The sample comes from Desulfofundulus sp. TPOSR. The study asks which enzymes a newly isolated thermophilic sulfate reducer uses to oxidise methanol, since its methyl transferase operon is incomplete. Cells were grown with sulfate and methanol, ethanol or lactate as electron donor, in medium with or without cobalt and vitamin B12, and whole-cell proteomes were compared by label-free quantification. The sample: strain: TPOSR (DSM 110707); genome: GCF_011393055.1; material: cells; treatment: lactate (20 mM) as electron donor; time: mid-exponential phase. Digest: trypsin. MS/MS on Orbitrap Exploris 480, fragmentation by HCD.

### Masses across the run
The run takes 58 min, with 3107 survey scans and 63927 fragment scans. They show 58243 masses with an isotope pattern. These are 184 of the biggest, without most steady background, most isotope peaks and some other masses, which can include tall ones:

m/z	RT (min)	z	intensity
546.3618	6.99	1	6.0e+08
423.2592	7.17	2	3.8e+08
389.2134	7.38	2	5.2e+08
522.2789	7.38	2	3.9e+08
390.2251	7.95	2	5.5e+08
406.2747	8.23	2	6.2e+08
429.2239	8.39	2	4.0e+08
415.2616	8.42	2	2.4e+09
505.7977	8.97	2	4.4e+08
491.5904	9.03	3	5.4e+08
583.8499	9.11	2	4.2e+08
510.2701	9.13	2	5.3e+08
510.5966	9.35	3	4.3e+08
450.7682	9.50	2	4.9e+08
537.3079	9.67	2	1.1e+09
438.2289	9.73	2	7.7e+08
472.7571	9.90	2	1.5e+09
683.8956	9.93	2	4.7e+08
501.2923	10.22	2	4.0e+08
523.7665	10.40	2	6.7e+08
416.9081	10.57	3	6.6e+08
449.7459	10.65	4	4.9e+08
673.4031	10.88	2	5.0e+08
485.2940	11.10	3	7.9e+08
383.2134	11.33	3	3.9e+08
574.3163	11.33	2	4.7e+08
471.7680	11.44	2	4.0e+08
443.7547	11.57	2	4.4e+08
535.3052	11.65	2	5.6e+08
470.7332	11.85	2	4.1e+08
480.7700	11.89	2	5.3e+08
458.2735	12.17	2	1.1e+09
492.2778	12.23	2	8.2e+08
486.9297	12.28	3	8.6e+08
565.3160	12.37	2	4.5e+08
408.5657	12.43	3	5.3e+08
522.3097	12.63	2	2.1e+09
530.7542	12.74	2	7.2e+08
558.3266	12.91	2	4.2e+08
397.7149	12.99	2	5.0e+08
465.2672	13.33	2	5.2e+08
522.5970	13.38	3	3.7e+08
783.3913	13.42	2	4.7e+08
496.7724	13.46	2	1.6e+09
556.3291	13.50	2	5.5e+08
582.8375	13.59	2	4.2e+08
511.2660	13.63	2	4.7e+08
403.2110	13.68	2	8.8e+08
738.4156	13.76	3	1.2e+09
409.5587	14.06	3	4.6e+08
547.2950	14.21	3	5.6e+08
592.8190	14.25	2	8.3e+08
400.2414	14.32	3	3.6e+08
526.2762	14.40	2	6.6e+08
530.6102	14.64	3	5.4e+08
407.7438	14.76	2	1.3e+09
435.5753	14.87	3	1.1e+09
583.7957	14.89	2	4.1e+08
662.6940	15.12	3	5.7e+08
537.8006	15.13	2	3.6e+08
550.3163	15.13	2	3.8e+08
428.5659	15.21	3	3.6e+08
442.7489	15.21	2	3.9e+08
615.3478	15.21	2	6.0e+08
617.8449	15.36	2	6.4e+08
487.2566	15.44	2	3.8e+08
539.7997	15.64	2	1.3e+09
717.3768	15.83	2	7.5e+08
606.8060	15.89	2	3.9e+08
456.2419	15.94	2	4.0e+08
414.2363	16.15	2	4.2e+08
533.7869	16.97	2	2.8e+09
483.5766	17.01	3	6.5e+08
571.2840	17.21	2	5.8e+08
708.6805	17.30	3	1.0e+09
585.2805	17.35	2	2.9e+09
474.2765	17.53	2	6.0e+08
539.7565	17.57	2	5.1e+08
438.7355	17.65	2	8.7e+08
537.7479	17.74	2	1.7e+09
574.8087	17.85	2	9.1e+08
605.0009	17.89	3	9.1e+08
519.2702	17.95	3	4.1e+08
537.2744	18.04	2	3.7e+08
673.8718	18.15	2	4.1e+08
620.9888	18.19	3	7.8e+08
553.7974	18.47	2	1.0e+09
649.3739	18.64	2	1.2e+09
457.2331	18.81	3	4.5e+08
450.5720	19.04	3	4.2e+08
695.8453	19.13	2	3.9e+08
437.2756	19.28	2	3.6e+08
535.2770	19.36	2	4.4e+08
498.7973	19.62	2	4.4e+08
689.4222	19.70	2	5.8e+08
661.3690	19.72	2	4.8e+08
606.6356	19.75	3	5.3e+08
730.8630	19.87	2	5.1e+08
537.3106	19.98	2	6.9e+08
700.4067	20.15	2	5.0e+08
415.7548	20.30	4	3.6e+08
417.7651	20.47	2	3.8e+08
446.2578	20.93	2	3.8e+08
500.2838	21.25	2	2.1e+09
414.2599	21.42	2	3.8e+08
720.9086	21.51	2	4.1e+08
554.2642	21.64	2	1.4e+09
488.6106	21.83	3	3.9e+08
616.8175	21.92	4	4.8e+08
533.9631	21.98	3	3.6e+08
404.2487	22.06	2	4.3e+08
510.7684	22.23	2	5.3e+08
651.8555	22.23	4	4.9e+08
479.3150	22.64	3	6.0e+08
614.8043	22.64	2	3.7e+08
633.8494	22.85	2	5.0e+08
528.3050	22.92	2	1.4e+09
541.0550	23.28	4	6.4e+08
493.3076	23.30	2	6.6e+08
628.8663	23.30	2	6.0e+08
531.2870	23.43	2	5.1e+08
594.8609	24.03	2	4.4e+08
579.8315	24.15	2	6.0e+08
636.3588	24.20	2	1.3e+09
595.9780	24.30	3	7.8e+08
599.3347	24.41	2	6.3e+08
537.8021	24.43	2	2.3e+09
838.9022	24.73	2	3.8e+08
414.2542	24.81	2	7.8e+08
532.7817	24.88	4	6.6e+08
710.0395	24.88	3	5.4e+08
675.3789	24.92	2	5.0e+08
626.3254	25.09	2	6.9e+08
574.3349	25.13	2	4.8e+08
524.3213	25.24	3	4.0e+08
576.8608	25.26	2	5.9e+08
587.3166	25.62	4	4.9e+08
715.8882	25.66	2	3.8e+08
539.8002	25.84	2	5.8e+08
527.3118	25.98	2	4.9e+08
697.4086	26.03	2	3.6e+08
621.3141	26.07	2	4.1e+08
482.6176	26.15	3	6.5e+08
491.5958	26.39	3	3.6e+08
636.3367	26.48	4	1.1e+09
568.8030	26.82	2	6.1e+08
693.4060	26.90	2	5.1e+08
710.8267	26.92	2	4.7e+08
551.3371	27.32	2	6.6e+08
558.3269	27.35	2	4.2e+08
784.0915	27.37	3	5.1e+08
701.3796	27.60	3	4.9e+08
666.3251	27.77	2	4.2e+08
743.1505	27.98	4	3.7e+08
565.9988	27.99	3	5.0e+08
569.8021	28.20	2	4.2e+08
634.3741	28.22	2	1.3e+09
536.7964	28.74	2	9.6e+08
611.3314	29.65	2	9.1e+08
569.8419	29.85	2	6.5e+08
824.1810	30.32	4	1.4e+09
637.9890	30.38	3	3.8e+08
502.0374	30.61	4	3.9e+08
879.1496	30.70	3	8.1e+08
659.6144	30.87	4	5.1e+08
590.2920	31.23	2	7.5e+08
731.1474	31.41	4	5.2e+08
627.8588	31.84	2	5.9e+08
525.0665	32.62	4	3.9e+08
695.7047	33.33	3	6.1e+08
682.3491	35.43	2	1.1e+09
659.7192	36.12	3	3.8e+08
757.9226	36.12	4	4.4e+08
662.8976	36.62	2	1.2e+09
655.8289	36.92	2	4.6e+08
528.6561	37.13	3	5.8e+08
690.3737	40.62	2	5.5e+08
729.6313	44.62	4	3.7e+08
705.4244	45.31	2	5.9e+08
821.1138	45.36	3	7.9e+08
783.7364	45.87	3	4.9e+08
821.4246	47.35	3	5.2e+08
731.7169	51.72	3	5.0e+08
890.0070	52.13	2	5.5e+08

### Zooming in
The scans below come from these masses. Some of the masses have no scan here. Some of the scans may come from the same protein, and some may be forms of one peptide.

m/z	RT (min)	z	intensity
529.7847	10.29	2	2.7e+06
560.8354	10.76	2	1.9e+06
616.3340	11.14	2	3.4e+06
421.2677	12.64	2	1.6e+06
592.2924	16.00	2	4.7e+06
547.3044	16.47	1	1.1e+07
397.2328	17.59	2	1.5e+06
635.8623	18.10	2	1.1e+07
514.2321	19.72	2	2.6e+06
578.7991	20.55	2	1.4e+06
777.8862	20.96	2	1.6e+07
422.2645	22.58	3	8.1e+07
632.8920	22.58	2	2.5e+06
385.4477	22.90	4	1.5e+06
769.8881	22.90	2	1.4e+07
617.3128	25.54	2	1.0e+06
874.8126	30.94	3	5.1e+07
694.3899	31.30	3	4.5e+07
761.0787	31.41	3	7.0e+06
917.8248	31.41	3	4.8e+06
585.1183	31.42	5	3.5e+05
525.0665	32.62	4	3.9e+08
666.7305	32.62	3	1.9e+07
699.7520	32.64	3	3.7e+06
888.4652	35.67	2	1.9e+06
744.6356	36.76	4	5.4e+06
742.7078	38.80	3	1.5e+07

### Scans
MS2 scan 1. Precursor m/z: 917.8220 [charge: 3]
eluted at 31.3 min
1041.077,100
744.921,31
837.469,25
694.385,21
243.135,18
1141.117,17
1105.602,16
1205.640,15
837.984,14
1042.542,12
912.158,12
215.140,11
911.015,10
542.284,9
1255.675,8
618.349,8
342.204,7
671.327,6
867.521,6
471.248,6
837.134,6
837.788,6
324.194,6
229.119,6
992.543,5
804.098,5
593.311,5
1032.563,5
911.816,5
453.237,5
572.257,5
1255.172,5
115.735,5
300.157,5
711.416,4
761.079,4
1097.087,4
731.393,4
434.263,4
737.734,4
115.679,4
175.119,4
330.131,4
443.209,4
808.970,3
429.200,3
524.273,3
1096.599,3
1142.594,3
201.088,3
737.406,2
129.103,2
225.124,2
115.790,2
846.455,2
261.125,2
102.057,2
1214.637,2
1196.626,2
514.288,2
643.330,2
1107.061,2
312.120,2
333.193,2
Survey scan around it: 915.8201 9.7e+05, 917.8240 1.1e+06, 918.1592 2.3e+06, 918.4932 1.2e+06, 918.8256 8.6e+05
Fragment ions: 175.119: y1; 711.416: y6; 867.521: y7; 434.263: y7 2+; 618.349: y11 2+; 744.921: y14 2+; 808.970: y15 2+; 911.015: y17 2+; 992.543: y18 2+; 1041.077: y19 2+; 1105.602: y20 2+; 1141.117: y21 2+; 1205.640: y22 2+; 804.098: y22 3+; 1255.172: y23 2+; 243.135: b2; 342.204: b3; 471.248: b4; 542.284: b5; 671.327: b6; 694.385: y6-NH3; 1032.563: y19-NH3 2+; 1096.599: y20-H2O 2+; 1097.087: y20-NH3 2+; 1196.626: y22-H2O 2+; 225.124: b2-H2O; 324.194: b3-H2O; 453.237: b4-H2O; 524.273: b5-H2O; 102.057: a1; 215.140: a2; 514.288: a5; 643.330: a6; 911.816: parent-H2O 3+; 912.158: parent-NH3 3+; 201.088: EA internal; 229.119: VE internal; 261.125: PY internal; 300.157: VEA internal; 312.120: EAE-H2O internal; 330.131: EAE internal; 333.193: FGK internal; 429.200: VEAE internal; 593.311: PYFGK internal; 1255.675: y23 2+ 13C
Peptide call: ELVEAEPYFGKPGVPGVDRPPTQLR
Assignment confidence: 0.99
From: 2-oxoglutarate ferredoxin oxidoreductase subunit alpha (SAMN02745219_02100, A0A1M6HUB1, Desulfofundulus thermosubterraneus)

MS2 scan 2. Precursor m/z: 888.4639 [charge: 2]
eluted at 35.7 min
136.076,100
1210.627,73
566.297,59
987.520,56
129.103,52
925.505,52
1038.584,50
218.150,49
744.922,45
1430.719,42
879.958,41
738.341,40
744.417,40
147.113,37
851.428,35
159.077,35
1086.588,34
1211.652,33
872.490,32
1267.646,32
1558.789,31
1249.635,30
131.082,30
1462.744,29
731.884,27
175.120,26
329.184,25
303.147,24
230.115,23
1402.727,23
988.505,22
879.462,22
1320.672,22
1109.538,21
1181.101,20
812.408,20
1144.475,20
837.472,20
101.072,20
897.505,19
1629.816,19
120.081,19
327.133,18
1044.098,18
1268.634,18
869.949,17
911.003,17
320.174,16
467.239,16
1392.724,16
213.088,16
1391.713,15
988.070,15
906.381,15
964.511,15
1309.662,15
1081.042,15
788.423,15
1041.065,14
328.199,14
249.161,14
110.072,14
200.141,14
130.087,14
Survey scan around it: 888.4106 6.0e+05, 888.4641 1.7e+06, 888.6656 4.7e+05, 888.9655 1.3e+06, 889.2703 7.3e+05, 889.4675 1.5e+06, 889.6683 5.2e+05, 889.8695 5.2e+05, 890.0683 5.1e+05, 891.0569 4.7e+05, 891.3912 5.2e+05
Fragment ions: no ion series assigned
Peptide call: no reliable match

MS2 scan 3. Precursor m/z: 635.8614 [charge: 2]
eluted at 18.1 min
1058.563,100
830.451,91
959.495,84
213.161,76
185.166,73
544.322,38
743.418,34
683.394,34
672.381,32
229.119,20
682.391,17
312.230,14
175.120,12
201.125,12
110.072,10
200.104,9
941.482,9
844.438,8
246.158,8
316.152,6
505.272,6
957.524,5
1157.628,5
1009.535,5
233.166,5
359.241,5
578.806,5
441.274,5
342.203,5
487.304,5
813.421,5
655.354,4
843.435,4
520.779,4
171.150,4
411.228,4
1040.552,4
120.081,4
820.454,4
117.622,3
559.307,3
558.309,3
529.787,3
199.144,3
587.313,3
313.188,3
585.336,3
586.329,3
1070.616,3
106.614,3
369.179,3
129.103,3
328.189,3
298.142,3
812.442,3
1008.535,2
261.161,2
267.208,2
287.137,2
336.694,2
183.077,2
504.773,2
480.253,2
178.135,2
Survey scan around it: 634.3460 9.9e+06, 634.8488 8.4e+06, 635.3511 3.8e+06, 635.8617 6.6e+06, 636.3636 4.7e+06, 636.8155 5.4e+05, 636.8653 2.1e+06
Fragment ions: 175.120: y1; 246.158: y2; 359.241: y3; 487.304: y4; 544.322: y5; 672.381: y6; 336.694: y6 2+; 743.418: y7; 830.451: y8; 959.495: y9; 480.253: y9 2+; 1058.563: y10; 529.787: y10 2+; 1157.628: y11; 213.161: b2; 312.230: b3; 441.274: b4; 655.354: y6-NH3; 812.442: y8-H2O; 813.421: y8-NH3; 941.482: y9-H2O; 1040.552: y10-H2O; 520.779: y10-H2O 2+; 1008.535: b10-NH3; 185.166: a2; 171.150: VV-CO internal; 199.144: VV internal; 200.104: AQ internal; 201.125: VE-CO internal; 229.119: VE internal; 287.137: SAQ internal; 298.142: VES-H2O internal; 313.188: QLA internal; 316.152: VES internal; 328.189: VVE internal
Peptide call: LVVESAQGQLAR
Assignment confidence: 0.99
From: 2-oxoglutarate ferredoxin oxidoreductase subunit alpha (SAMN02745219_02100, A0A1M6HUB1, Desulfofundulus thermosubterraneus)

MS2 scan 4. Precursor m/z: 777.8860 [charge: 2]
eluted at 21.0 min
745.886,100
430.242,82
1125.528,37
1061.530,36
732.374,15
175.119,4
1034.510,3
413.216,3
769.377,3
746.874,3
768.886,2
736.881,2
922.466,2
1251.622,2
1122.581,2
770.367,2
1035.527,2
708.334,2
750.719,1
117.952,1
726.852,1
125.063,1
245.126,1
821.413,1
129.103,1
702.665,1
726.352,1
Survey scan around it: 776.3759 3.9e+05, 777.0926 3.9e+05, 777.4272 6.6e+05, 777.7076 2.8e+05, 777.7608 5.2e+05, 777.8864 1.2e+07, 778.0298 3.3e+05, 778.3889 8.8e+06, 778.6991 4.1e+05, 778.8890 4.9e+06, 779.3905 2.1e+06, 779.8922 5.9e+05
Fragment ions: 175.119: y1; 430.242: y4; 708.334: y6; 821.413: y7; 922.466: y8; 1122.581: y10; 1251.622: y11; 1125.528: b9; 245.126: y2-NH3; 413.216: y4-NH3; 1061.530: b9-CH4SO; 745.886: parent-CH4SO 2+; 768.886: parent-H2O 2+; 769.377: parent-NH3 2+
Peptide call: M[Oxidation]RESLTIYDPASR
Assignment confidence: 0.99
From: 2-oxoglutarate ferredoxin oxidoreductase subunit alpha (SAMN02745219_02100, A0A1M6HUB1, Desulfofundulus thermosubterraneus)

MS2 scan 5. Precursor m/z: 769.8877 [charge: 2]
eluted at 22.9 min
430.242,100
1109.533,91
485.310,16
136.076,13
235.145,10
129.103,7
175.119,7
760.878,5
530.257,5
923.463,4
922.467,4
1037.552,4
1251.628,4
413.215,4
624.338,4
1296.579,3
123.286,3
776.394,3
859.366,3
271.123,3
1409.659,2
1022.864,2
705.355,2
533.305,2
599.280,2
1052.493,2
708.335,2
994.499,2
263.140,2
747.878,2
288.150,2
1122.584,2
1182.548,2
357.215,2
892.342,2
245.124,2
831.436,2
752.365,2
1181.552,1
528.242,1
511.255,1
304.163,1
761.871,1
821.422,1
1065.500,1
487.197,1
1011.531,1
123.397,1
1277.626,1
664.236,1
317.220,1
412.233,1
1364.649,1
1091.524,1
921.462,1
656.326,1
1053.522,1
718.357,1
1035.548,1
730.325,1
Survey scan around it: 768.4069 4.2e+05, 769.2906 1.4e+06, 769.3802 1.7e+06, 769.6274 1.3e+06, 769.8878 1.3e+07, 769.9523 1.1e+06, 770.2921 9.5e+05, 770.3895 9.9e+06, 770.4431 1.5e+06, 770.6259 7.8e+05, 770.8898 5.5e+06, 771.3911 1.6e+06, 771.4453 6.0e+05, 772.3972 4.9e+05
Compared with scan 4, this peptide measures about 16.00 Da lighter. Recurring here: scan 4's y1, y4, y6, y7, y8, y10 and y11. Moved by the same mass: scan 4's b9 to 1109.533.
Fragment ions: 175.119: y1; 430.242: y4; 708.335: y6; 821.422: y7; 922.467: y8; 1035.548: y9; 1122.584: y10; 1251.628: y11; 288.150: b2; 718.357: b6; 831.436: b7; 994.499: b8; 1109.533: b9; 1277.626: b11; 1364.649: b12; 245.124: y2-NH3; 412.233: y4-H2O; 413.215: y4-NH3; 528.242: y5-NH3; 271.123: b2-NH3; 487.197: b4-NH3; 1091.524: b9-H2O; 760.878: parent-H2O 2+; 136.076: immonium Y; 923.463: y8 13C
Peptide call: MRESLTIYDPASR
Assignment confidence: 0.99
From: 2-oxoglutarate ferredoxin oxidoreductase subunit alpha (SAMN02745219_02100, A0A1M6HUB1, Desulfofundulus thermosubterraneus)

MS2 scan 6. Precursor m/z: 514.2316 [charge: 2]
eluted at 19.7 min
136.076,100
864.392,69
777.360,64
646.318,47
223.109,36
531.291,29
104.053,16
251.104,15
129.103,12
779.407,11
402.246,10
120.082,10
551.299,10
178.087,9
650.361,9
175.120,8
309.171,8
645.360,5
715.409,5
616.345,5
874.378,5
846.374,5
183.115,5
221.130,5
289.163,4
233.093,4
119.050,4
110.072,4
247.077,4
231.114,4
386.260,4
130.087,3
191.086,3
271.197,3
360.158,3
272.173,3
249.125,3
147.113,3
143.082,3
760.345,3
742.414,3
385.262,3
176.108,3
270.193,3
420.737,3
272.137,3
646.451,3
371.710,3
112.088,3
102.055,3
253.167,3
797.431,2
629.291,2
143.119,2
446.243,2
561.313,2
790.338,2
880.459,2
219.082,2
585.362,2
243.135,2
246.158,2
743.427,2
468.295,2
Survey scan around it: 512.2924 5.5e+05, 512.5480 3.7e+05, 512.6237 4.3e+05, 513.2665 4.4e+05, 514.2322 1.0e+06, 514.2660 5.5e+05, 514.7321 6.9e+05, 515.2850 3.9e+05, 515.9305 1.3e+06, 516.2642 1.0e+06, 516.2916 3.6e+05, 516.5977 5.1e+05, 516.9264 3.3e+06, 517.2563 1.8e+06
Fragment ions: 175.120: y1; 289.163: y2; 402.246: y3; 531.291: y4; 646.318: y5; 777.360: y6; 864.392: y7; 251.104: b2; 272.137: y2-NH3; 629.291: y5-NH3; 846.374: y7-H2O; 233.093: b2-H2O; 223.109: a2; 191.086: SM-CO internal; 219.082: SM internal; 243.135: EL internal; 247.077: MD internal; 102.055: immonium E; 104.053: immonium M; 112.088: immonium R-NH3; 136.076: immonium Y
Peptide call: YSMDELNR
Assignment confidence: 0.99
From: MerR family DNA-binding transcriptional regulator (GFC01_09980, A0A6N7IR93, Desulfofundulus thermobenzoicus)
Probable second peptide in the scan: FTEVGYVGR, 2+, precursor 514.27. Ions: 249.125: b2; 551.299: y5; 650.361: y6; 779.407: y7; 880.459: y8

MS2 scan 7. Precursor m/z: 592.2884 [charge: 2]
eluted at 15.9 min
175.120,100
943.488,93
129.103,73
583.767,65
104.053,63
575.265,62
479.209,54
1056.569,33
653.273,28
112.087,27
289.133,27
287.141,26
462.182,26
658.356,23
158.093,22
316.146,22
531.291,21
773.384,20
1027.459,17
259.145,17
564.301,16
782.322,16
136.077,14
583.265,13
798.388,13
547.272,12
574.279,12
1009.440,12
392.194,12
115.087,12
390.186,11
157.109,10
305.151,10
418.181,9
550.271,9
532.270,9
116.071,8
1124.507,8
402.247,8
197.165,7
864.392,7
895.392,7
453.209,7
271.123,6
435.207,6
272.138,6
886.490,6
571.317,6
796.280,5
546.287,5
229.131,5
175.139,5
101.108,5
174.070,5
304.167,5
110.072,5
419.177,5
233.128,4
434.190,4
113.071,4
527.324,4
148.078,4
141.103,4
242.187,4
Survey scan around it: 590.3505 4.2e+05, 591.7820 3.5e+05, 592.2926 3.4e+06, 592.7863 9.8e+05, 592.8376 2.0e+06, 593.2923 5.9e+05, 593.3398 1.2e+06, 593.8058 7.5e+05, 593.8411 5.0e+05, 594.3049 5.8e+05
Compared with scan 6, the neutral mass is about 156.11 Da heavier. Shared peaks include scan 6's y1, y3, y4 and y7.
Fragment ions: 175.120: y1; 402.247: y3; 531.291: y4; 864.392: y7; 1027.459: y8; 653.273: b5; 782.322: b6; 895.392: b7; 1009.440: b8; 157.109: y1-H2O; 158.093: y1-NH3; 272.138: y2-NH3; 583.767: parent-NH3 2+; 104.053: immonium M; 112.087: immonium R-NH3; 136.077: immonium Y
Peptide call: RYSMDELNR
Assignment confidence: 0.90
From: MerR family DNA-binding transcriptional regulator (GFC01_09980, A0A6N7IR93, Desulfofundulus thermobenzoicus)

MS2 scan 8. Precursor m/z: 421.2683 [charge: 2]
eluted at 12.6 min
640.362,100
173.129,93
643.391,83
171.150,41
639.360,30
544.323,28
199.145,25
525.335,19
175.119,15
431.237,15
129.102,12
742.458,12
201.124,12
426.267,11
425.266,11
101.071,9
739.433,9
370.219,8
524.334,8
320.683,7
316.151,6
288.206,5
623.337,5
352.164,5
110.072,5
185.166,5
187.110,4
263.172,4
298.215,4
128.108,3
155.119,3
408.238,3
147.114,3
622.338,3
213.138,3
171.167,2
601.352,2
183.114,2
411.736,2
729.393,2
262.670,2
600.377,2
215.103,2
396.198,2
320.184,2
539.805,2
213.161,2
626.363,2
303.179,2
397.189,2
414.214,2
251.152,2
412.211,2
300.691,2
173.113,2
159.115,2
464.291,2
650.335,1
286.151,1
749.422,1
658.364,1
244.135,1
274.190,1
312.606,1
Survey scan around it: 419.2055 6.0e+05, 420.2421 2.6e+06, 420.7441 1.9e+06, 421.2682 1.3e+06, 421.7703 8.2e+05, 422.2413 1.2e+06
Fragment ions: 175.119: y1; 303.179: y2; 431.237: y3; 544.323: y4; 643.391: y5; 742.458: y6; 199.145: b2; 298.215: b3; 286.151: y2-NH3; 414.214: y3-NH3; 626.363: y5-NH3; 171.150: a2; 101.071: immonium Q
Peptide call: VVVIQQR
Assignment confidence: 0.99
From: 2-oxoglutarate ferredoxin oxidoreductase subunit alpha (SAMN02745219_02100, A0A1M6HUB1, Desulfofundulus thermosubterraneus)

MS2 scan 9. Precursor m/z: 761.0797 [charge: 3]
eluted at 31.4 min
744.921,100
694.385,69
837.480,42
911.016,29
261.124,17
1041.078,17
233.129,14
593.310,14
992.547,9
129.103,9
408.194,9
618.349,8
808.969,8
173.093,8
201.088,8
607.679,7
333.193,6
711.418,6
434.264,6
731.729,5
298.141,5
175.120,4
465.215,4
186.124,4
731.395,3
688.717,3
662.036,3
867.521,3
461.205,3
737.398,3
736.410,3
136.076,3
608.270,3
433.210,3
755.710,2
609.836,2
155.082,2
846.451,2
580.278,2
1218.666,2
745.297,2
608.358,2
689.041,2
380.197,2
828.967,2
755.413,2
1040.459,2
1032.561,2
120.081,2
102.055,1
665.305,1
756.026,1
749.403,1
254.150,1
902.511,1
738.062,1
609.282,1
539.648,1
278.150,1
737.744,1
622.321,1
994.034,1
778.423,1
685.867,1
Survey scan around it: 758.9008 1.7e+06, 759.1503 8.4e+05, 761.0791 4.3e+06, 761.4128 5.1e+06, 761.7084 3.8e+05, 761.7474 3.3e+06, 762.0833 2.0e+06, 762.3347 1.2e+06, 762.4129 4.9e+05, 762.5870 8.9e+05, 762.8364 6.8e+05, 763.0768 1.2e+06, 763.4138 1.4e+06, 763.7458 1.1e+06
Against scan 1, this peptide measures about 470.23 Da lighter. The two peak together, so the shorter may have broken off the longer in the ion source. Recurring here: that scan's y7, y7 2+, y11 2+, y14 2+, y15 2+, y17 2+, y18 2+ and y19 2+.
Fragment ions: 175.120: y1; 711.418: y6; 867.521: y7; 434.264: y7 2+; 618.349: y11 2+; 744.921: y14 2+; 808.969: y15 2+; 837.480: y16 2+; 911.016: y17 2+; 992.547: y18 2+; 662.036: y18 3+; 1041.078: y19 2+; 737.398: y20 3+; 201.088: b2; 298.141: b3; 461.205: b4; 608.270: b5; 694.385: y6-NH3; 1218.666: y11-NH3; 609.836: y11-NH3 2+; 736.410: y14-NH3 2+; 828.967: y16-NH3 2+; 1032.561: y19-NH3 2+; 173.093: a2; 433.210: a4; 580.278: a5; 155.082: PG internal; 186.124: GK internal; 233.129: PY-CO internal; 254.150: PGV internal; 261.124: PY internal; 333.193: FGK internal; 408.194: PYF internal; 465.215: PYFG internal; 593.310: PYFGK internal; 102.055: immonium E; 120.081: immonium F; 136.076: immonium Y
Peptide call: AEPYFGKPGVPGVDRPPTQLR
Assignment confidence: 0.99
From: 2-oxoglutarate ferredoxin oxidoreductase subunit alpha (SAMN02745219_02100, A0A1M6HUB1, Desulfofundulus thermosubterraneus)

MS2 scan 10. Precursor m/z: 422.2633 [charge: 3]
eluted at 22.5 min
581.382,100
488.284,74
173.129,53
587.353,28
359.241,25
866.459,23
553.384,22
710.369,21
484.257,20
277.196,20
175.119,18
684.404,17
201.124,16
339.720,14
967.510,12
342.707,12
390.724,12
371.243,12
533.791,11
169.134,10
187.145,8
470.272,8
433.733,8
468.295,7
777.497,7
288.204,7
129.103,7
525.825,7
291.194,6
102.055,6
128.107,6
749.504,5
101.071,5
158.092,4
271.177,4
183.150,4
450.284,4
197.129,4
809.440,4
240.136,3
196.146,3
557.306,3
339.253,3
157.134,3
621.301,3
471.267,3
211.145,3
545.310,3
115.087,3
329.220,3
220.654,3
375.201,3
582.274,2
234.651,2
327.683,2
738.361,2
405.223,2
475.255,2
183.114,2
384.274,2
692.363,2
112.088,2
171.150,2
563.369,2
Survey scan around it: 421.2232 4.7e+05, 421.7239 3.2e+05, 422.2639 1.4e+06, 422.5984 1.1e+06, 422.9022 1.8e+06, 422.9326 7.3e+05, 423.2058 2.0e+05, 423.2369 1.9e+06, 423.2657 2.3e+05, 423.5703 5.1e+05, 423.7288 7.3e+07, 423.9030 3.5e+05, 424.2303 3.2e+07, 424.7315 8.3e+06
Fragment ions: 175.119: y1; 288.204: y2; 359.241: y3; 488.284: y4; 587.353: y5; 684.404: y6; 342.707: y6 2+; 525.825: y9 2+; 371.243: b3; 468.295: b4; 234.651: b4 2+; 581.382: b5; 291.194: b5 2+; 339.720: b6 2+; 777.497: b7; 158.092: y1-NH3; 271.177: y2-NH3; 470.272: y4-H2O; 197.129: b2-H2O; 450.284: b4-H2O; 563.369: b5-H2O; 187.145: a2; 553.384: a5; 749.504: a7; 183.150: PL-CO internal; 211.145: PL internal; 102.055: immonium E; 112.088: immonium R-NH3
Peptide call: TLRPLPVEAIR
Assignment confidence: 0.99
From: 2-oxoglutarate ferredoxin oxidoreductase subunit alpha (SAMN02745219_02100, A0A1M6HUB1, Desulfofundulus thermosubterraneus)

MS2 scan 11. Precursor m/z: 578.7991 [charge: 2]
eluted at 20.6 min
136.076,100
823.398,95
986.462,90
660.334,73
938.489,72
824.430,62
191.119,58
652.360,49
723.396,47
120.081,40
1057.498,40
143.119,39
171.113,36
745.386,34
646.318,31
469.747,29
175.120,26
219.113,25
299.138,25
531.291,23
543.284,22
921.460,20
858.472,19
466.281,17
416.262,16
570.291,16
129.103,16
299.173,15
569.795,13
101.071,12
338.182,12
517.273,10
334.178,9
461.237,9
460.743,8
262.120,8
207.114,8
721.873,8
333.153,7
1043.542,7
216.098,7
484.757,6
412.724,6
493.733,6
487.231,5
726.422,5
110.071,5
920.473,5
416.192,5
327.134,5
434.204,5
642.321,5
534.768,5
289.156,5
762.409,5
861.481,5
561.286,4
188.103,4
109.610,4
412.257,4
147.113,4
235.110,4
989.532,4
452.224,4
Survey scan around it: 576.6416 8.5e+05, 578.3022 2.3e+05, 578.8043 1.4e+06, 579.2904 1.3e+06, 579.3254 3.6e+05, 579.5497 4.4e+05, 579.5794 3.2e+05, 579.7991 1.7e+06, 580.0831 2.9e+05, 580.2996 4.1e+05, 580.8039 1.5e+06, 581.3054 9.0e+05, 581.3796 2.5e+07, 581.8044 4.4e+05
Fragment ions: 175.120: y1; 338.182: y2; 466.281: y3; 652.360: y4; 723.396: y5; 824.430: y6; 412.724: y6 2+; 938.489: y7; 469.747: y7 2+; 543.284: y8 2+; 219.113: b2; 333.153: b3; 434.204: b4; 920.473: y7-H2O; 921.460: y7-NH3; 460.743: y7-H2O 2+; 461.237: y7-NH3 2+; 534.768: y8-NH3 2+; 416.192: b4-H2O; 487.231: b5-H2O; 191.119: a2; 569.795: parent-H2O 2+; 570.291: parent-NH3 2+; 188.103: NT-CO internal; 216.098: NT internal; 262.120: FN internal; 120.081: immonium F; 136.076: immonium Y
Peptide call: AFNTAWKYR
Assignment confidence: 0.99
From: 2-oxoglutarate ferredoxin oxidoreductase subunit alpha (SAMN02745219_02100, A0A1M6HUB1, Desulfofundulus thermosubterraneus)
Probable second peptide in the scan: VAYYEDQLR, 2+, precursor 578.79. Ions: 171.113: b2; 334.178: b3; 416.262: y3; 531.291: y4; 660.334: y5; 823.398: y6; 986.462: y7; 1057.498: y8

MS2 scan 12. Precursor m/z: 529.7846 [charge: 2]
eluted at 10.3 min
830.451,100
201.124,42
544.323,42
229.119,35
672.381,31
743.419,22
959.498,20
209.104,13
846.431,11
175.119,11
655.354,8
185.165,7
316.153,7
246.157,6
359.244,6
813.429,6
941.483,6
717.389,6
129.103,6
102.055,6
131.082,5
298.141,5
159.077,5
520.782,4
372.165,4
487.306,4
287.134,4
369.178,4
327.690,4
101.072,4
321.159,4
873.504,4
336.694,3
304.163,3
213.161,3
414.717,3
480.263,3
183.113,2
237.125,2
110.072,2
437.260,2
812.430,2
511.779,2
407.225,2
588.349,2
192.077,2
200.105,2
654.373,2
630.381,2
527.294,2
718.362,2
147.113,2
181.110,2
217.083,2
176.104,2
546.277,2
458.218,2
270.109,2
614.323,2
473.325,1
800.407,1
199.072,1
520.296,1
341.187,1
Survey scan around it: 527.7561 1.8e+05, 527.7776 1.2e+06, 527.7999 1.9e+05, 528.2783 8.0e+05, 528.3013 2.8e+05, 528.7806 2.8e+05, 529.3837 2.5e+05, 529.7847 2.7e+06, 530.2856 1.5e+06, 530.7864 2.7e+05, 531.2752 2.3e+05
Against scan 3, this peptide measures about 212.15 Da lighter. The peaks in common include that scan's y3, y4, y5, y6, y6 2+, y7, y8 and y9. Moved by the same mass: that scan's b4 to 229.119 (b2 here).
Fragment ions: 175.119: y1; 246.157: y2; 359.244: y3; 487.306: y4; 544.323: y5; 672.381: y6; 336.694: y6 2+; 743.419: y7; 830.451: y8; 959.498: y9; 229.119: b2; 316.153: b3; 527.294: y5-NH3; 655.354: y6-NH3; 813.429: y8-NH3; 941.483: y9-H2O; 298.141: b3-H2O; 369.178: b4-H2O; 201.124: a2; 520.782: parent-H2O 2+; 131.082: SA-CO internal; 159.077: SA internal; 199.072: ES-H2O internal; 200.105: AQ internal; 217.083: ES internal; 287.134: SAQ internal; 101.072: immonium Q; 102.055: immonium E
Peptide call: VESAQGQLAR
Assignment confidence: 0.99
From: 2-oxoglutarate ferredoxin oxidoreductase subunit alpha (SAMN02745219_02100, A0A1M6HUB1, Desulfofundulus thermosubterraneus)

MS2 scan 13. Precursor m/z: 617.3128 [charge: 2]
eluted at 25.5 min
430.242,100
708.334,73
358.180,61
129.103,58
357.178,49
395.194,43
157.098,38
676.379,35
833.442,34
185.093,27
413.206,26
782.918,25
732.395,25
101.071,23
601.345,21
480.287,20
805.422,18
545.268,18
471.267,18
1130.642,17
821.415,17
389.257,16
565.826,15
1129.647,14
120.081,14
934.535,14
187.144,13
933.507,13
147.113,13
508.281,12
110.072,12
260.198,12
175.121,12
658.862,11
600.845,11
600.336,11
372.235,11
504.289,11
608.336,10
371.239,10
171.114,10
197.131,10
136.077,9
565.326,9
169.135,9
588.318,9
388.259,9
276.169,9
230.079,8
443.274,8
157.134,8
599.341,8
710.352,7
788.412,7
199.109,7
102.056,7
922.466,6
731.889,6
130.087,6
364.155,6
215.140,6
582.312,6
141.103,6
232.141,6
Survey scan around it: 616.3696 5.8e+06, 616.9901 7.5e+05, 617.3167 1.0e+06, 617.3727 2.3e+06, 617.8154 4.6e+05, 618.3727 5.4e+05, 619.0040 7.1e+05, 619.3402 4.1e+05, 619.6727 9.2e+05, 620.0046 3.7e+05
Compared with scan 5, the neutral mass is about 305.15 Da lighter. Recurring here: that scan's y1, y4, y6, y7 and y8. Moved by the same mass: that scan's b6 to 413.206 (b4 here).
Fragment ions: 175.121: y1; 430.242: y4; 545.268: y5; 708.334: y6; 821.415: y7; 922.466: y8; 413.206: b4; 395.194: b4-H2O; 508.281: b5-H2O; 102.056: immonium E; 136.077: immonium Y
Peptide call: [Glu->pyro-Glu]-ESLTIYDPASR
Assignment confidence: 0.70
Close rivals: none of these - 0.30
From: 2-oxoglutarate ferredoxin oxidoreductase subunit alpha (SAMN02745219_02100, A0A1M6HUB1, Desulfofundulus thermosubterraneus), if the peptide is right

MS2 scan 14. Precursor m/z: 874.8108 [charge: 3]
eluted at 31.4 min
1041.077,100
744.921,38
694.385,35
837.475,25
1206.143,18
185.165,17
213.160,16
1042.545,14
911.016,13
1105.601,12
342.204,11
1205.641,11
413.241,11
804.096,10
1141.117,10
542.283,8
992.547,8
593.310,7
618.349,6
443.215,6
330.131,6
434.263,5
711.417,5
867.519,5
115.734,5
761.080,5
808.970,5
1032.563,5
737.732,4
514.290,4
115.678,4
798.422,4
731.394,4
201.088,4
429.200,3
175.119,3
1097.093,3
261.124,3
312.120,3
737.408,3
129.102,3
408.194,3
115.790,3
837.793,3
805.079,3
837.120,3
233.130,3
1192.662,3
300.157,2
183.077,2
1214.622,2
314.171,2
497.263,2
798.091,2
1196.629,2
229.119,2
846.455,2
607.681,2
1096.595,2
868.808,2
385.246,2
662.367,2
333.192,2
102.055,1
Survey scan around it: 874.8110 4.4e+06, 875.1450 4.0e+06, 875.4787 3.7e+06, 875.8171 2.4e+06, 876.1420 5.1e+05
Compared with scan 1, the neutral mass is about 129.03 Da lighter. Recurring here: scan 1's y15 2+, y17 2+, y18 2+, y19 2+, y20 2+, y21 2+, y22 2+ and y22 3+. Moved by the same mass: scan 1's b5 to 413.241 (b4 here), b6 to 542.283 (b5 here).
Fragment ions: 175.119: y1; 711.417: y6; 867.519: y7; 434.263: y7 2+; 618.349: y11 2+; 744.921: y14 2+; 808.970: y15 2+; 837.475: y16 2+; 911.016: y17 2+; 992.547: y18 2+; 1041.077: y19 2+; 1105.601: y20 2+; 1141.117: y21 2+; 761.080: y21 3+; 1205.641: y22 2+; 804.096: y22 3+; 837.120: y23 3+; 213.160: b2; 342.204: b3; 413.241: b4; 542.283: b5; 694.385: y6-NH3; 1032.563: y19-NH3 2+; 1096.595: y20-H2O 2+; 1196.629: y22-H2O 2+; 1214.622: b11-NH3; 185.165: a2; 385.246: a4; 514.290: a5; 868.808: parent-H2O 3+; 183.077: EA-H2O internal; 201.088: EA internal; 229.119: VE internal; 233.130: PY-CO internal; 261.124: PY internal; 300.157: VEA internal; 312.120: EAE-H2O internal; 330.131: EAE internal; 333.192: FGK internal; 408.194: PYF internal; 429.200: VEAE internal; 593.310: PYFGK internal; 102.055: immonium E; 1097.093: y20-H2O 2+ 13C; 1206.143: y22 2+ 13C
Peptide call: LVEAEPYFGKPGVPGVDRPPTQLR
Assignment confidence: 0.99
From: 2-oxoglutarate ferredoxin oxidoreductase subunit alpha (SAMN02745219_02100, A0A1M6HUB1, Desulfofundulus thermosubterraneus)

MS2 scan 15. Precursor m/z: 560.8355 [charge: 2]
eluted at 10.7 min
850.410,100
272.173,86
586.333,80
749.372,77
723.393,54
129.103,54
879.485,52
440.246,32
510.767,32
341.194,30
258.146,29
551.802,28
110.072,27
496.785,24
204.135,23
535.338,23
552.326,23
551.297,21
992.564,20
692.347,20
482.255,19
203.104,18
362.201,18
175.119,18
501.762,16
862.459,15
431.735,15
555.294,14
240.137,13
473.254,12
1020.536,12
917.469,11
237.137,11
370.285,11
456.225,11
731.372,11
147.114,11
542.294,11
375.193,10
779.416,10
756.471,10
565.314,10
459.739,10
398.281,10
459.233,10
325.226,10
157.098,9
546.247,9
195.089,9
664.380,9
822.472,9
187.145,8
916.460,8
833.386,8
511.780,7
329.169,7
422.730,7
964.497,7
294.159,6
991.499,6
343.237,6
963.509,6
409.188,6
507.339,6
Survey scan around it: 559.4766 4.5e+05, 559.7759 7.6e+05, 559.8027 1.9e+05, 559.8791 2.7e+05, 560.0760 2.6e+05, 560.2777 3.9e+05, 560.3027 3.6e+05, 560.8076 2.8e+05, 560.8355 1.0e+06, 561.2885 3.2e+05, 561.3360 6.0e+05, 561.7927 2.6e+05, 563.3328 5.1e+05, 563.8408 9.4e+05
Fragment ions: 175.119: y1; 586.333: y5; 723.393: y6; 362.201: y6 2+; 879.485: y8; 440.246: y8 2+; 992.564: y9; 496.785: y9 2+; 398.281: b4; 535.338: b5; 862.459: y8-NH3; 431.735: y8-NH3 2+; 370.285: a4; 507.339: a5; 552.326: parent-NH3 2+; 294.159: GVH internal; 110.072: immonium H
Peptide call: KLGVHPNSLR
Assignment confidence: 0.99
From: MerR family DNA-binding transcriptional regulator (GFC01_09980, A0A6N7IR93, Desulfofundulus thermobenzoicus)

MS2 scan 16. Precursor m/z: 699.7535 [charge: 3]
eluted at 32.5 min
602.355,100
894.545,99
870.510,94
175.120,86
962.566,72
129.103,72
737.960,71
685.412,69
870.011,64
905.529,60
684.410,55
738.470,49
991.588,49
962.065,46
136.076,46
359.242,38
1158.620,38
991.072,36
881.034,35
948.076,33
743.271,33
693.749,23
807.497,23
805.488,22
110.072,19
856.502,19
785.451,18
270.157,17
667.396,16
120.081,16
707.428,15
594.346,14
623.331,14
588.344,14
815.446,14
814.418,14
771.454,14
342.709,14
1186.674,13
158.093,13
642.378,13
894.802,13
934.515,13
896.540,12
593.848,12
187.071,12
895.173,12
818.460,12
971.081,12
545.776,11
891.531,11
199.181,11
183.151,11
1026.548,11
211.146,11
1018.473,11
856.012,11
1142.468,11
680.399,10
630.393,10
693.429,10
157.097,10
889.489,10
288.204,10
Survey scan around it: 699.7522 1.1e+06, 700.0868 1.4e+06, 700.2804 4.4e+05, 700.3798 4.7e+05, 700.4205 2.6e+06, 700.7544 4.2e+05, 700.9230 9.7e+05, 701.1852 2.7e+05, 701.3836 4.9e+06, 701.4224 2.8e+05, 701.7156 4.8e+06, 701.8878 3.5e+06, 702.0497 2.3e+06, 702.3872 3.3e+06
Compared with scan 10, the neutral mass is about 832.47 Da heavier. Shared peaks include scan 10's y1, y2, y3, y6 and y6 2+. Shifted by that mass, divided by the ion's charge: that scan's b5 2+ to 707.428 (b12 2+ here).
Fragment ions: 175.120: y1; 288.204: y2; 359.242: y3; 684.410: y6; 342.709: y6 2+; 894.545: y8; 737.960: y13 2+; 971.081: y16 2+; 157.097: b2; 623.331: b5; 934.515: b8; 602.355: b10 2+; 707.428: b12 2+; 805.488: b14 2+; 870.011: b15 2+; 905.529: b16 2+; 962.065: b17 2+; 158.093: y1-NH3; 807.497: y14-NH3 2+; 881.034: y15-NH3 2+; 962.566: y16-NH3 2+; 991.072: y17-NH3 2+; 815.446: b7-H2O; 1186.674: b10-NH3; 593.848: b10-NH3 2+; 642.378: b11-NH3 2+; 129.103: a2; 693.749: parent-H2O 3+; 183.151: PI-CO internal; 211.146: PI internal; 120.081: immonium F; 136.076: immonium Y; 594.346: b10-NH3 2+ 13C; 870.510: b15 2+ 13C
Peptide call: VGYFRPITLRPLPVEAIR
Assignment confidence: 0.99
From: 2-oxoglutarate ferredoxin oxidoreductase subunit alpha (SAMN02745219_02100, A0A1M6HUB1, Desulfofundulus thermosubterraneus)

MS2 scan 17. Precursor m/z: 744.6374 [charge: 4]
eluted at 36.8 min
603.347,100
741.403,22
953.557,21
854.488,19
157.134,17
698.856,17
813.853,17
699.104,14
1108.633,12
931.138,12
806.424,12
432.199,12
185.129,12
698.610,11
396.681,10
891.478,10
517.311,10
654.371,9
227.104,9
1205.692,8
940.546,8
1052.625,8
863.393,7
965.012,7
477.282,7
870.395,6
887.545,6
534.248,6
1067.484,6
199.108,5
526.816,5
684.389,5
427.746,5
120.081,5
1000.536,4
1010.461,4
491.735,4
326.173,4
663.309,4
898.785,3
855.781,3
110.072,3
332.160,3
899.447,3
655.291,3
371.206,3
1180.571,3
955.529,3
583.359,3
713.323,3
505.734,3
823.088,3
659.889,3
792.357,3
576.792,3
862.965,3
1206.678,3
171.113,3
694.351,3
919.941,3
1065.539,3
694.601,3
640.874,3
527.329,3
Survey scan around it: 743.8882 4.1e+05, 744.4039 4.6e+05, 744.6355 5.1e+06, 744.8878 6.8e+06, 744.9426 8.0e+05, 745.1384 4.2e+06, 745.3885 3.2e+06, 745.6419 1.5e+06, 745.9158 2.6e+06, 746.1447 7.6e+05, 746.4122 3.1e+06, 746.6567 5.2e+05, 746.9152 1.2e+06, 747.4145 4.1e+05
Fragment ions: no ion series assigned
Peptide call: none found

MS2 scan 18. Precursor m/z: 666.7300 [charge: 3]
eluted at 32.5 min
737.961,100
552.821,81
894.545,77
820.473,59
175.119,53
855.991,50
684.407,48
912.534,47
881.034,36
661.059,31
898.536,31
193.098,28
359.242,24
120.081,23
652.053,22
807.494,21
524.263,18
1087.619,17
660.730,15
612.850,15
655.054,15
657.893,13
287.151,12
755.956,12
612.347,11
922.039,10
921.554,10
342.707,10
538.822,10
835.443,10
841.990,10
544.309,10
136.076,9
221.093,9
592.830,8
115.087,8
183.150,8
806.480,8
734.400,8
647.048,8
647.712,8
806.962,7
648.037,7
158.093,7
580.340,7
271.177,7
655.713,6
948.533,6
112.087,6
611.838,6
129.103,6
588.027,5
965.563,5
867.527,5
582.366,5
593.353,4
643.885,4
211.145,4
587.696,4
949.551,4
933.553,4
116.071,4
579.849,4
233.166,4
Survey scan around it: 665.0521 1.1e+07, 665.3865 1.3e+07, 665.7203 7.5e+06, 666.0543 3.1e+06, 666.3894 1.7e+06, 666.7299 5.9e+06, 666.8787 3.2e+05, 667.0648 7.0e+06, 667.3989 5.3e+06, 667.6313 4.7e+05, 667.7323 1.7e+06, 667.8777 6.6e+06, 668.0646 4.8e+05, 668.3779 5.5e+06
Against scan 16, the neutral mass is about 99.07 Da lighter. The two peak together, so the shorter may have broken off the longer in the ion source. Recurring here: scan 16's y1, y3, y6, y6 2+, y8 and y13 2+. Moved by the same mass, divided by the ion's charge: scan 16's b5 to 524.263 (b4 here), b8 to 835.443 (b7 here), b10 2+ to 552.821 (b9 2+ here), b12 2+ to 657.893 (b11 2+ here), b14 2+ to 755.956 (b13 2+ here).
Fragment ions: 175.119: y1; 359.242: y3; 684.407: y6; 342.707: y6 2+; 894.545: y8; 582.366: y10 2+; 737.961: y13 2+; 221.093: b2; 524.263: b4; 734.400: b6; 835.443: b7; 948.533: b8; 552.821: b9 2+; 657.893: b11 2+; 755.956: b13 2+; 820.473: b14 2+; 855.991: b15 2+; 912.534: b16 2+; 158.093: y1-NH3; 271.177: y2-NH3; 807.494: y14-NH3 2+; 881.034: y15-NH3 2+; 544.309: b9-NH3 2+; 592.830: b10-NH3 2+; 193.098: a2; 660.730: parent-H2O 3+; 661.059: parent-NH3 3+; 183.150: PI-CO internal; 211.145: PI internal; 112.087: immonium R-NH3; 120.081: immonium F; 136.076: immonium Y
Peptide call: GYFRPITLRPLPVEAIR
Assignment confidence: 0.99
From: 2-oxoglutarate ferredoxin oxidoreductase subunit alpha (SAMN02745219_02100, A0A1M6HUB1, Desulfofundulus thermosubterraneus)

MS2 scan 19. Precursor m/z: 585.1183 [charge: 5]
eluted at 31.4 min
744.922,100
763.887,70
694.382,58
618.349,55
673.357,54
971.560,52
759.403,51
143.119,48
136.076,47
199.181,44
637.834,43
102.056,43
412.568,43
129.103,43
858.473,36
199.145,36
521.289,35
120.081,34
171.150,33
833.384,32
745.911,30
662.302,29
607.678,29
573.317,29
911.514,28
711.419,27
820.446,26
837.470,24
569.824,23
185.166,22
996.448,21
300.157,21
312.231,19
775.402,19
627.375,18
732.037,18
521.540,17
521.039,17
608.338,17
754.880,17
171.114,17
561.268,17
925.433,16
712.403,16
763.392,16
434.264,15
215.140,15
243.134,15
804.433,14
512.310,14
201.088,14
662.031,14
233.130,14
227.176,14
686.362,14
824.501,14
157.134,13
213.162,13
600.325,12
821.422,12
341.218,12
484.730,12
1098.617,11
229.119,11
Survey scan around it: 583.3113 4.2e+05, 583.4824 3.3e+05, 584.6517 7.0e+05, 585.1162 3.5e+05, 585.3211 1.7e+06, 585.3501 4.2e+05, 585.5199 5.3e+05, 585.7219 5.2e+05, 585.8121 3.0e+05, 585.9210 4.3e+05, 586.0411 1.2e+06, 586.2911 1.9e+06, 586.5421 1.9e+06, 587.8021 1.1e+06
Relative to scan 1, the neutral mass is about 170.11 Da heavier. The peaks in common include scan 1's y6, y7 2+, y11 2+ and y14 2+. Shifted by that mass: that scan's b3 to 512.310 (b5 here).
Fragment ions: 711.419: y6; 434.264: y7 2+; 569.824: y10 2+; 618.349: y11 2+; 412.568: y11 3+; 744.922: y14 2+; 607.678: y17 3+; 662.031: y18 3+; 694.382: y19 3+; 171.114: b2; 300.157: b3; 512.310: b5; 143.119: a2; 102.056: immonium E; 120.081: immonium F; 136.076: immonium Y
Peptide call: GIELVEAEPYFGKPGVPGVDRPPTQLR
Assignment confidence: 0.90
From: 2-oxoglutarate ferredoxin oxidoreductase subunit alpha (SAMN02745219_02100, A0A1M6HUB1, Desulfofundulus thermosubterraneus)
Probable second peptide in the scan: VVLVDADIGLR, 2+, precursor 585.35. Ions: 199.145: b2; 312.231: b3; 759.403: y7; 858.473: y8; 971.560: y9

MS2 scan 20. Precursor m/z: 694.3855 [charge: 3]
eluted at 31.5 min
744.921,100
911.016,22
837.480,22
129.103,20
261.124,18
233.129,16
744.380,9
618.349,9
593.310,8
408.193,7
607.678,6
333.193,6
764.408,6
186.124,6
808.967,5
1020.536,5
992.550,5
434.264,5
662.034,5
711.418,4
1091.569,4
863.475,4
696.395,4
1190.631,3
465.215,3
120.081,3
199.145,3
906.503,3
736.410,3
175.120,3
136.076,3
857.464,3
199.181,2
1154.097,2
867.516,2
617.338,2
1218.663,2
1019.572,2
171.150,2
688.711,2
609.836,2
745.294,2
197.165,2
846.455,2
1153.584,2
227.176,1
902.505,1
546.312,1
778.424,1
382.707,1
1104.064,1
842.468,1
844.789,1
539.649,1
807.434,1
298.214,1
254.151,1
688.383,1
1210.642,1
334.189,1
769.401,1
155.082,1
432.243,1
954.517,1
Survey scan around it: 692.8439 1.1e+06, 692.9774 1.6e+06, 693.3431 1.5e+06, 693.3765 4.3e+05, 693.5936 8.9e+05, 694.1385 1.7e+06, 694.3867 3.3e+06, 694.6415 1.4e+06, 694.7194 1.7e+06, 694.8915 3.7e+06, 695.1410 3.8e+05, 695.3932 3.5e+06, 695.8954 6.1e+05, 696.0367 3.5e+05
Relative to scan 9, the neutral mass is about 200.08 Da lighter. The peaks in common include scan 9's y7 2+, y11 2+, y14 2+, y15 2+, y16 2+, y17 2+, y18 2+ and y18 3+. Shifted by that mass: scan 9's b4 to 261.124 (b2 here), b5 to 408.193 (b3 here).
Fragment ions: 175.120: y1; 711.418: y6; 867.516: y7; 434.264: y7 2+; 618.349: y11 2+; 696.395: y13 2+; 744.921: y14 2+; 808.967: y15 2+; 837.480: y16 2+; 911.016: y17 2+; 607.678: y17 3+; 992.550: y18 2+; 662.034: y18 3+; 261.124: b2; 408.193: b3; 465.215: b4; 593.310: b5; 846.455: b8; 1218.663: y11-NH3; 609.836: y11-NH3 2+; 736.410: y14-NH3 2+; 902.505: y17-NH3 2+; 233.129: a2; 688.383: parent-H2O 3+; 688.711: parent-NH3 3+; 155.082: PG internal; 186.124: GK internal; 254.151: PGV internal; 333.193: FGK internal; 120.081: immonium F; 136.076: immonium Y
Peptide call: PYFGKPGVPGVDRPPTQLR
Assignment confidence: 0.99
From: 2-oxoglutarate ferredoxin oxidoreductase subunit alpha (SAMN02745219_02100, A0A1M6HUB1, Desulfofundulus thermosubterraneus)

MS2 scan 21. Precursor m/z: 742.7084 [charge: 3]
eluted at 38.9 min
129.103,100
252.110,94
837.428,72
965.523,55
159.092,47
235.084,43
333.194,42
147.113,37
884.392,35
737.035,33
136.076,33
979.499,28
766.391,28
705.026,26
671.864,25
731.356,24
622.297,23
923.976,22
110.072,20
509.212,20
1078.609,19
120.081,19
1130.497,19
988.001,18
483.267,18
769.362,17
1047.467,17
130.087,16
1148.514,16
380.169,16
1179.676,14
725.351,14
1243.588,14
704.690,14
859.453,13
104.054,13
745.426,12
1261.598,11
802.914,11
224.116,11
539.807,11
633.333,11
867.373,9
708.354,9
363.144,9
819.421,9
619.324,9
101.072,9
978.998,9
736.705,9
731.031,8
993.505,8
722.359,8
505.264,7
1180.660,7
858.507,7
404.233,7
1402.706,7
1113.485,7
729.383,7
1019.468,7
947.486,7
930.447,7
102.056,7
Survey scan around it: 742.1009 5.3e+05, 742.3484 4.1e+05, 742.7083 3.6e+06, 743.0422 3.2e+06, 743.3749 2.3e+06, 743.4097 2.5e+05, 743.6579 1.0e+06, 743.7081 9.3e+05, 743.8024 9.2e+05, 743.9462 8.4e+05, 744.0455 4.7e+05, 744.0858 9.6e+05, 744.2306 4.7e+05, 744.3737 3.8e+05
Fragment ions: 147.113: y1; 333.194: y2; 404.233: y3; 619.324: y5; 766.391: y6; 837.428: y7; 965.523: y8; 483.267: y8 2+; 1078.609: y9; 539.807: y9 2+; 671.864: y11 2+; 729.383: y12 2+; 802.914: y13 2+; 859.453: y14 2+; 923.976: y15 2+; 988.001: y16 2+; 704.690: y17 3+; 252.110: b2; 380.169: b3; 509.212: b4; 622.297: b5; 769.362: b6; 884.392: b7; 1047.467: b8; 1148.514: b9; 1261.598: b10; 129.103: y1-H2O; 130.087: y1-NH3; 819.421: y7-H2O; 978.998: y16-H2O 2+; 979.499: y16-NH3 2+; 235.084: b2-NH3; 363.144: b3-NH3; 867.373: b7-NH3; 1130.497: b9-H2O; 1243.588: b10-H2O; 722.359: b12-NH3 2+; 224.116: a2; 1019.468: a8; 736.705: parent-H2O 3+; 737.035: parent-NH3 3+; 101.072: immonium Q; 102.056: immonium E; 110.072: immonium H; 120.081: immonium F; 136.076: immonium Y; 159.092: immonium W; 705.026: y17 3+ 13C
Peptide call: NHQELFDYTIKAFNTAWK
Assignment confidence: 0.99
From: 2-oxoglutarate ferredoxin oxidoreductase subunit alpha (SAMN02745219_02100, A0A1M6HUB1, Desulfofundulus thermosubterraneus)

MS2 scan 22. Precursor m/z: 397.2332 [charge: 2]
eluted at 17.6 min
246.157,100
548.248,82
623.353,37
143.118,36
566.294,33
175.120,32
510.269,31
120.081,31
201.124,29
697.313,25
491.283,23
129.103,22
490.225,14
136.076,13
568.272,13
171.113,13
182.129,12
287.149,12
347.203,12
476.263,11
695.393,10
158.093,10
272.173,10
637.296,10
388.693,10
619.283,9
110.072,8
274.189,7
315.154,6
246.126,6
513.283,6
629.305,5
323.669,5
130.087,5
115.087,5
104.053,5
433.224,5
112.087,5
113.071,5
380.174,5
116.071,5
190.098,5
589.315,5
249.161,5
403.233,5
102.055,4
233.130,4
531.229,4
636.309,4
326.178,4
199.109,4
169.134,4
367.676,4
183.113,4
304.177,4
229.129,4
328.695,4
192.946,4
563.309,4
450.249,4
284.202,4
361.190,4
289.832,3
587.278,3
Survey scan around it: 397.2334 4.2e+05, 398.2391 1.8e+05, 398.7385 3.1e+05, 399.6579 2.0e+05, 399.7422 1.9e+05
Fragment ions: 175.120: y1; 510.269: y4; 623.353: y5; 171.113: b2; 158.093: y1-NH3; 143.118: a2; 112.087: immonium R-NH3; 120.081: immonium F
Peptide call: LGISFTR
Assignment confidence: 0.80
Close rivals: none of these - 0.20
From: MazG-like family protein (GFC01_15485, A0A6N7IWV0, Desulfofundulus thermobenzoicus), if the peptide is right

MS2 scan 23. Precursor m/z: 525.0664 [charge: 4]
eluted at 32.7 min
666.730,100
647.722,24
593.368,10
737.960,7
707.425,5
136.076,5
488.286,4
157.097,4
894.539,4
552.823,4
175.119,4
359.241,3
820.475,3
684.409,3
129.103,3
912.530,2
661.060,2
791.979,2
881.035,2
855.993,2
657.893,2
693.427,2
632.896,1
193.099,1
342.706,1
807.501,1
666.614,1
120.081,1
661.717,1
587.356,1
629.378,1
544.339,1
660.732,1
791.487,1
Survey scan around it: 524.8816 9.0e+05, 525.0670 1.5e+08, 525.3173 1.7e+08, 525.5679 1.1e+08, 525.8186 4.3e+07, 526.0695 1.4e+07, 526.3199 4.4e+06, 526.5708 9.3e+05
The same neutral mass as scan 16, at another charge and at about the same time. The peaks in common include that scan's b2, b12 2+, y1, y3, y6, y6 2+, y8 and y13 2+.
Fragment ions: 175.119: y1; 359.241: y3; 488.286: y4; 587.356: y5; 684.409: y6; 342.706: y6 2+; 894.539: y8; 632.896: y11 2+; 737.960: y13 2+; 544.339: y14 3+; 593.368: y15 3+; 647.722: y16 3+; 666.730: y17 3+; 157.097: b2; 707.425: b12 2+; 807.501: y14-NH3 2+; 881.035: y15-NH3 2+; 129.103: a2; 120.081: immonium F; 136.076: immonium Y
Peptide call: VGYFRPITLRPLPVEAIR
Assignment confidence: 0.99
From: 2-oxoglutarate ferredoxin oxidoreductase subunit alpha (SAMN02745219_02100, A0A1M6HUB1, Desulfofundulus thermosubterraneus)

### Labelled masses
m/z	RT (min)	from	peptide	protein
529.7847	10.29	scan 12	VESAQGQLAR	2-oxoglutarate ferredoxin oxidoreductase subunit alpha (A0A1M6HUB1)
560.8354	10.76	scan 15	KLGVHPNSLR	MerR family DNA-binding transcriptional regulator (A0A6N7IR93)
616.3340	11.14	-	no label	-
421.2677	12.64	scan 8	VVVIQQR	2-oxoglutarate ferredoxin oxidoreductase subunit alpha (A0A1M6HUB1)
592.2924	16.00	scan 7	RYSMDELNR	MerR family DNA-binding transcriptional regulator (A0A6N7IR93)
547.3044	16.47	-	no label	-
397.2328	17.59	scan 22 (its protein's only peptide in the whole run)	LGISFTR (uncertain)	MazG-like family protein (A0A6N7IWV0), if the peptide is right (rests on one peptide)
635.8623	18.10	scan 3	LVVESAQGQLAR	2-oxoglutarate ferredoxin oxidoreductase subunit alpha (A0A1M6HUB1)
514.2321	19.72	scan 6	YSMDELNR	MerR family DNA-binding transcriptional regulator (A0A6N7IR93)
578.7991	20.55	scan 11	AFNTAWKYR	2-oxoglutarate ferredoxin oxidoreductase subunit alpha (A0A1M6HUB1)
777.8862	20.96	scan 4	M[Oxidation]RESLTIYDPASR	2-oxoglutarate ferredoxin oxidoreductase subunit alpha (A0A1M6HUB1)
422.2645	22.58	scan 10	TLRPLPVEAIR	2-oxoglutarate ferredoxin oxidoreductase subunit alpha (A0A1M6HUB1)
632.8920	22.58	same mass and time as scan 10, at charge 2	TLRPLPVEAIR	2-oxoglutarate ferredoxin oxidoreductase subunit alpha (A0A1M6HUB1)
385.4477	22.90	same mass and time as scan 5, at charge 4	MRESLTIYDPASR	2-oxoglutarate ferredoxin oxidoreductase subunit alpha (A0A1M6HUB1)
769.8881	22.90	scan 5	MRESLTIYDPASR	2-oxoglutarate ferredoxin oxidoreductase subunit alpha (A0A1M6HUB1)
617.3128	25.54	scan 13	[Glu->pyro-Glu]-ESLTIYDPASR (uncertain)	2-oxoglutarate ferredoxin oxidoreductase subunit alpha (A0A1M6HUB1), if the peptide is right
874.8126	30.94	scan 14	LVEAEPYFGKPGVPGVDRPPTQLR	2-oxoglutarate ferredoxin oxidoreductase subunit alpha (A0A1M6HUB1)
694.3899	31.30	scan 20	PYFGKPGVPGVDRPPTQLR	2-oxoglutarate ferredoxin oxidoreductase subunit alpha (A0A1M6HUB1)
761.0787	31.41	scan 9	AEPYFGKPGVPGVDRPPTQLR	2-oxoglutarate ferredoxin oxidoreductase subunit alpha (A0A1M6HUB1)
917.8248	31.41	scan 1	ELVEAEPYFGKPGVPGVDRPPTQLR	2-oxoglutarate ferredoxin oxidoreductase subunit alpha (A0A1M6HUB1)
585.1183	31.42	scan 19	GIELVEAEPYFGKPGVPGVDRPPTQLR	2-oxoglutarate ferredoxin oxidoreductase subunit alpha (A0A1M6HUB1)
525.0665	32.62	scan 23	VGYFRPITLRPLPVEAIR	2-oxoglutarate ferredoxin oxidoreductase subunit alpha (A0A1M6HUB1)
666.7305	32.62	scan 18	GYFRPITLRPLPVEAIR	2-oxoglutarate ferredoxin oxidoreductase subunit alpha (A0A1M6HUB1)
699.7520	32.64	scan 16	VGYFRPITLRPLPVEAIR	2-oxoglutarate ferredoxin oxidoreductase subunit alpha (A0A1M6HUB1)
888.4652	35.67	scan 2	no label	-
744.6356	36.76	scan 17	no label	-
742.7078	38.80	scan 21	NHQELFDYTIKAFNTAWK	2-oxoglutarate ferredoxin oxidoreductase subunit alpha (A0A1M6HUB1)

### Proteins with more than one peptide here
- Scans 1, 3, 4, 5, 8, 9, 10, 11, 12, 14, 16, 18, 19, 20, 21 and 23: 14 peptides of 2-oxoglutarate ferredoxin oxidoreductase subunit alpha (SAMN02745219_02100, A0A1M6HUB1, Desulfofundulus thermosubterraneus). These scans cover residues 108-114, 149-168, 182-221, 287-304 and 314-325 of its 362 residues. Scan 13 may belong here too.
- Scans 6, 7 and 15: 3 peptides of MerR family DNA-binding transcriptional regulator (GFC01_09980, A0A6N7IR93, Desulfofundulus thermobenzoicus). These scans cover residues 12-21 and 40-48 of its 96 residues.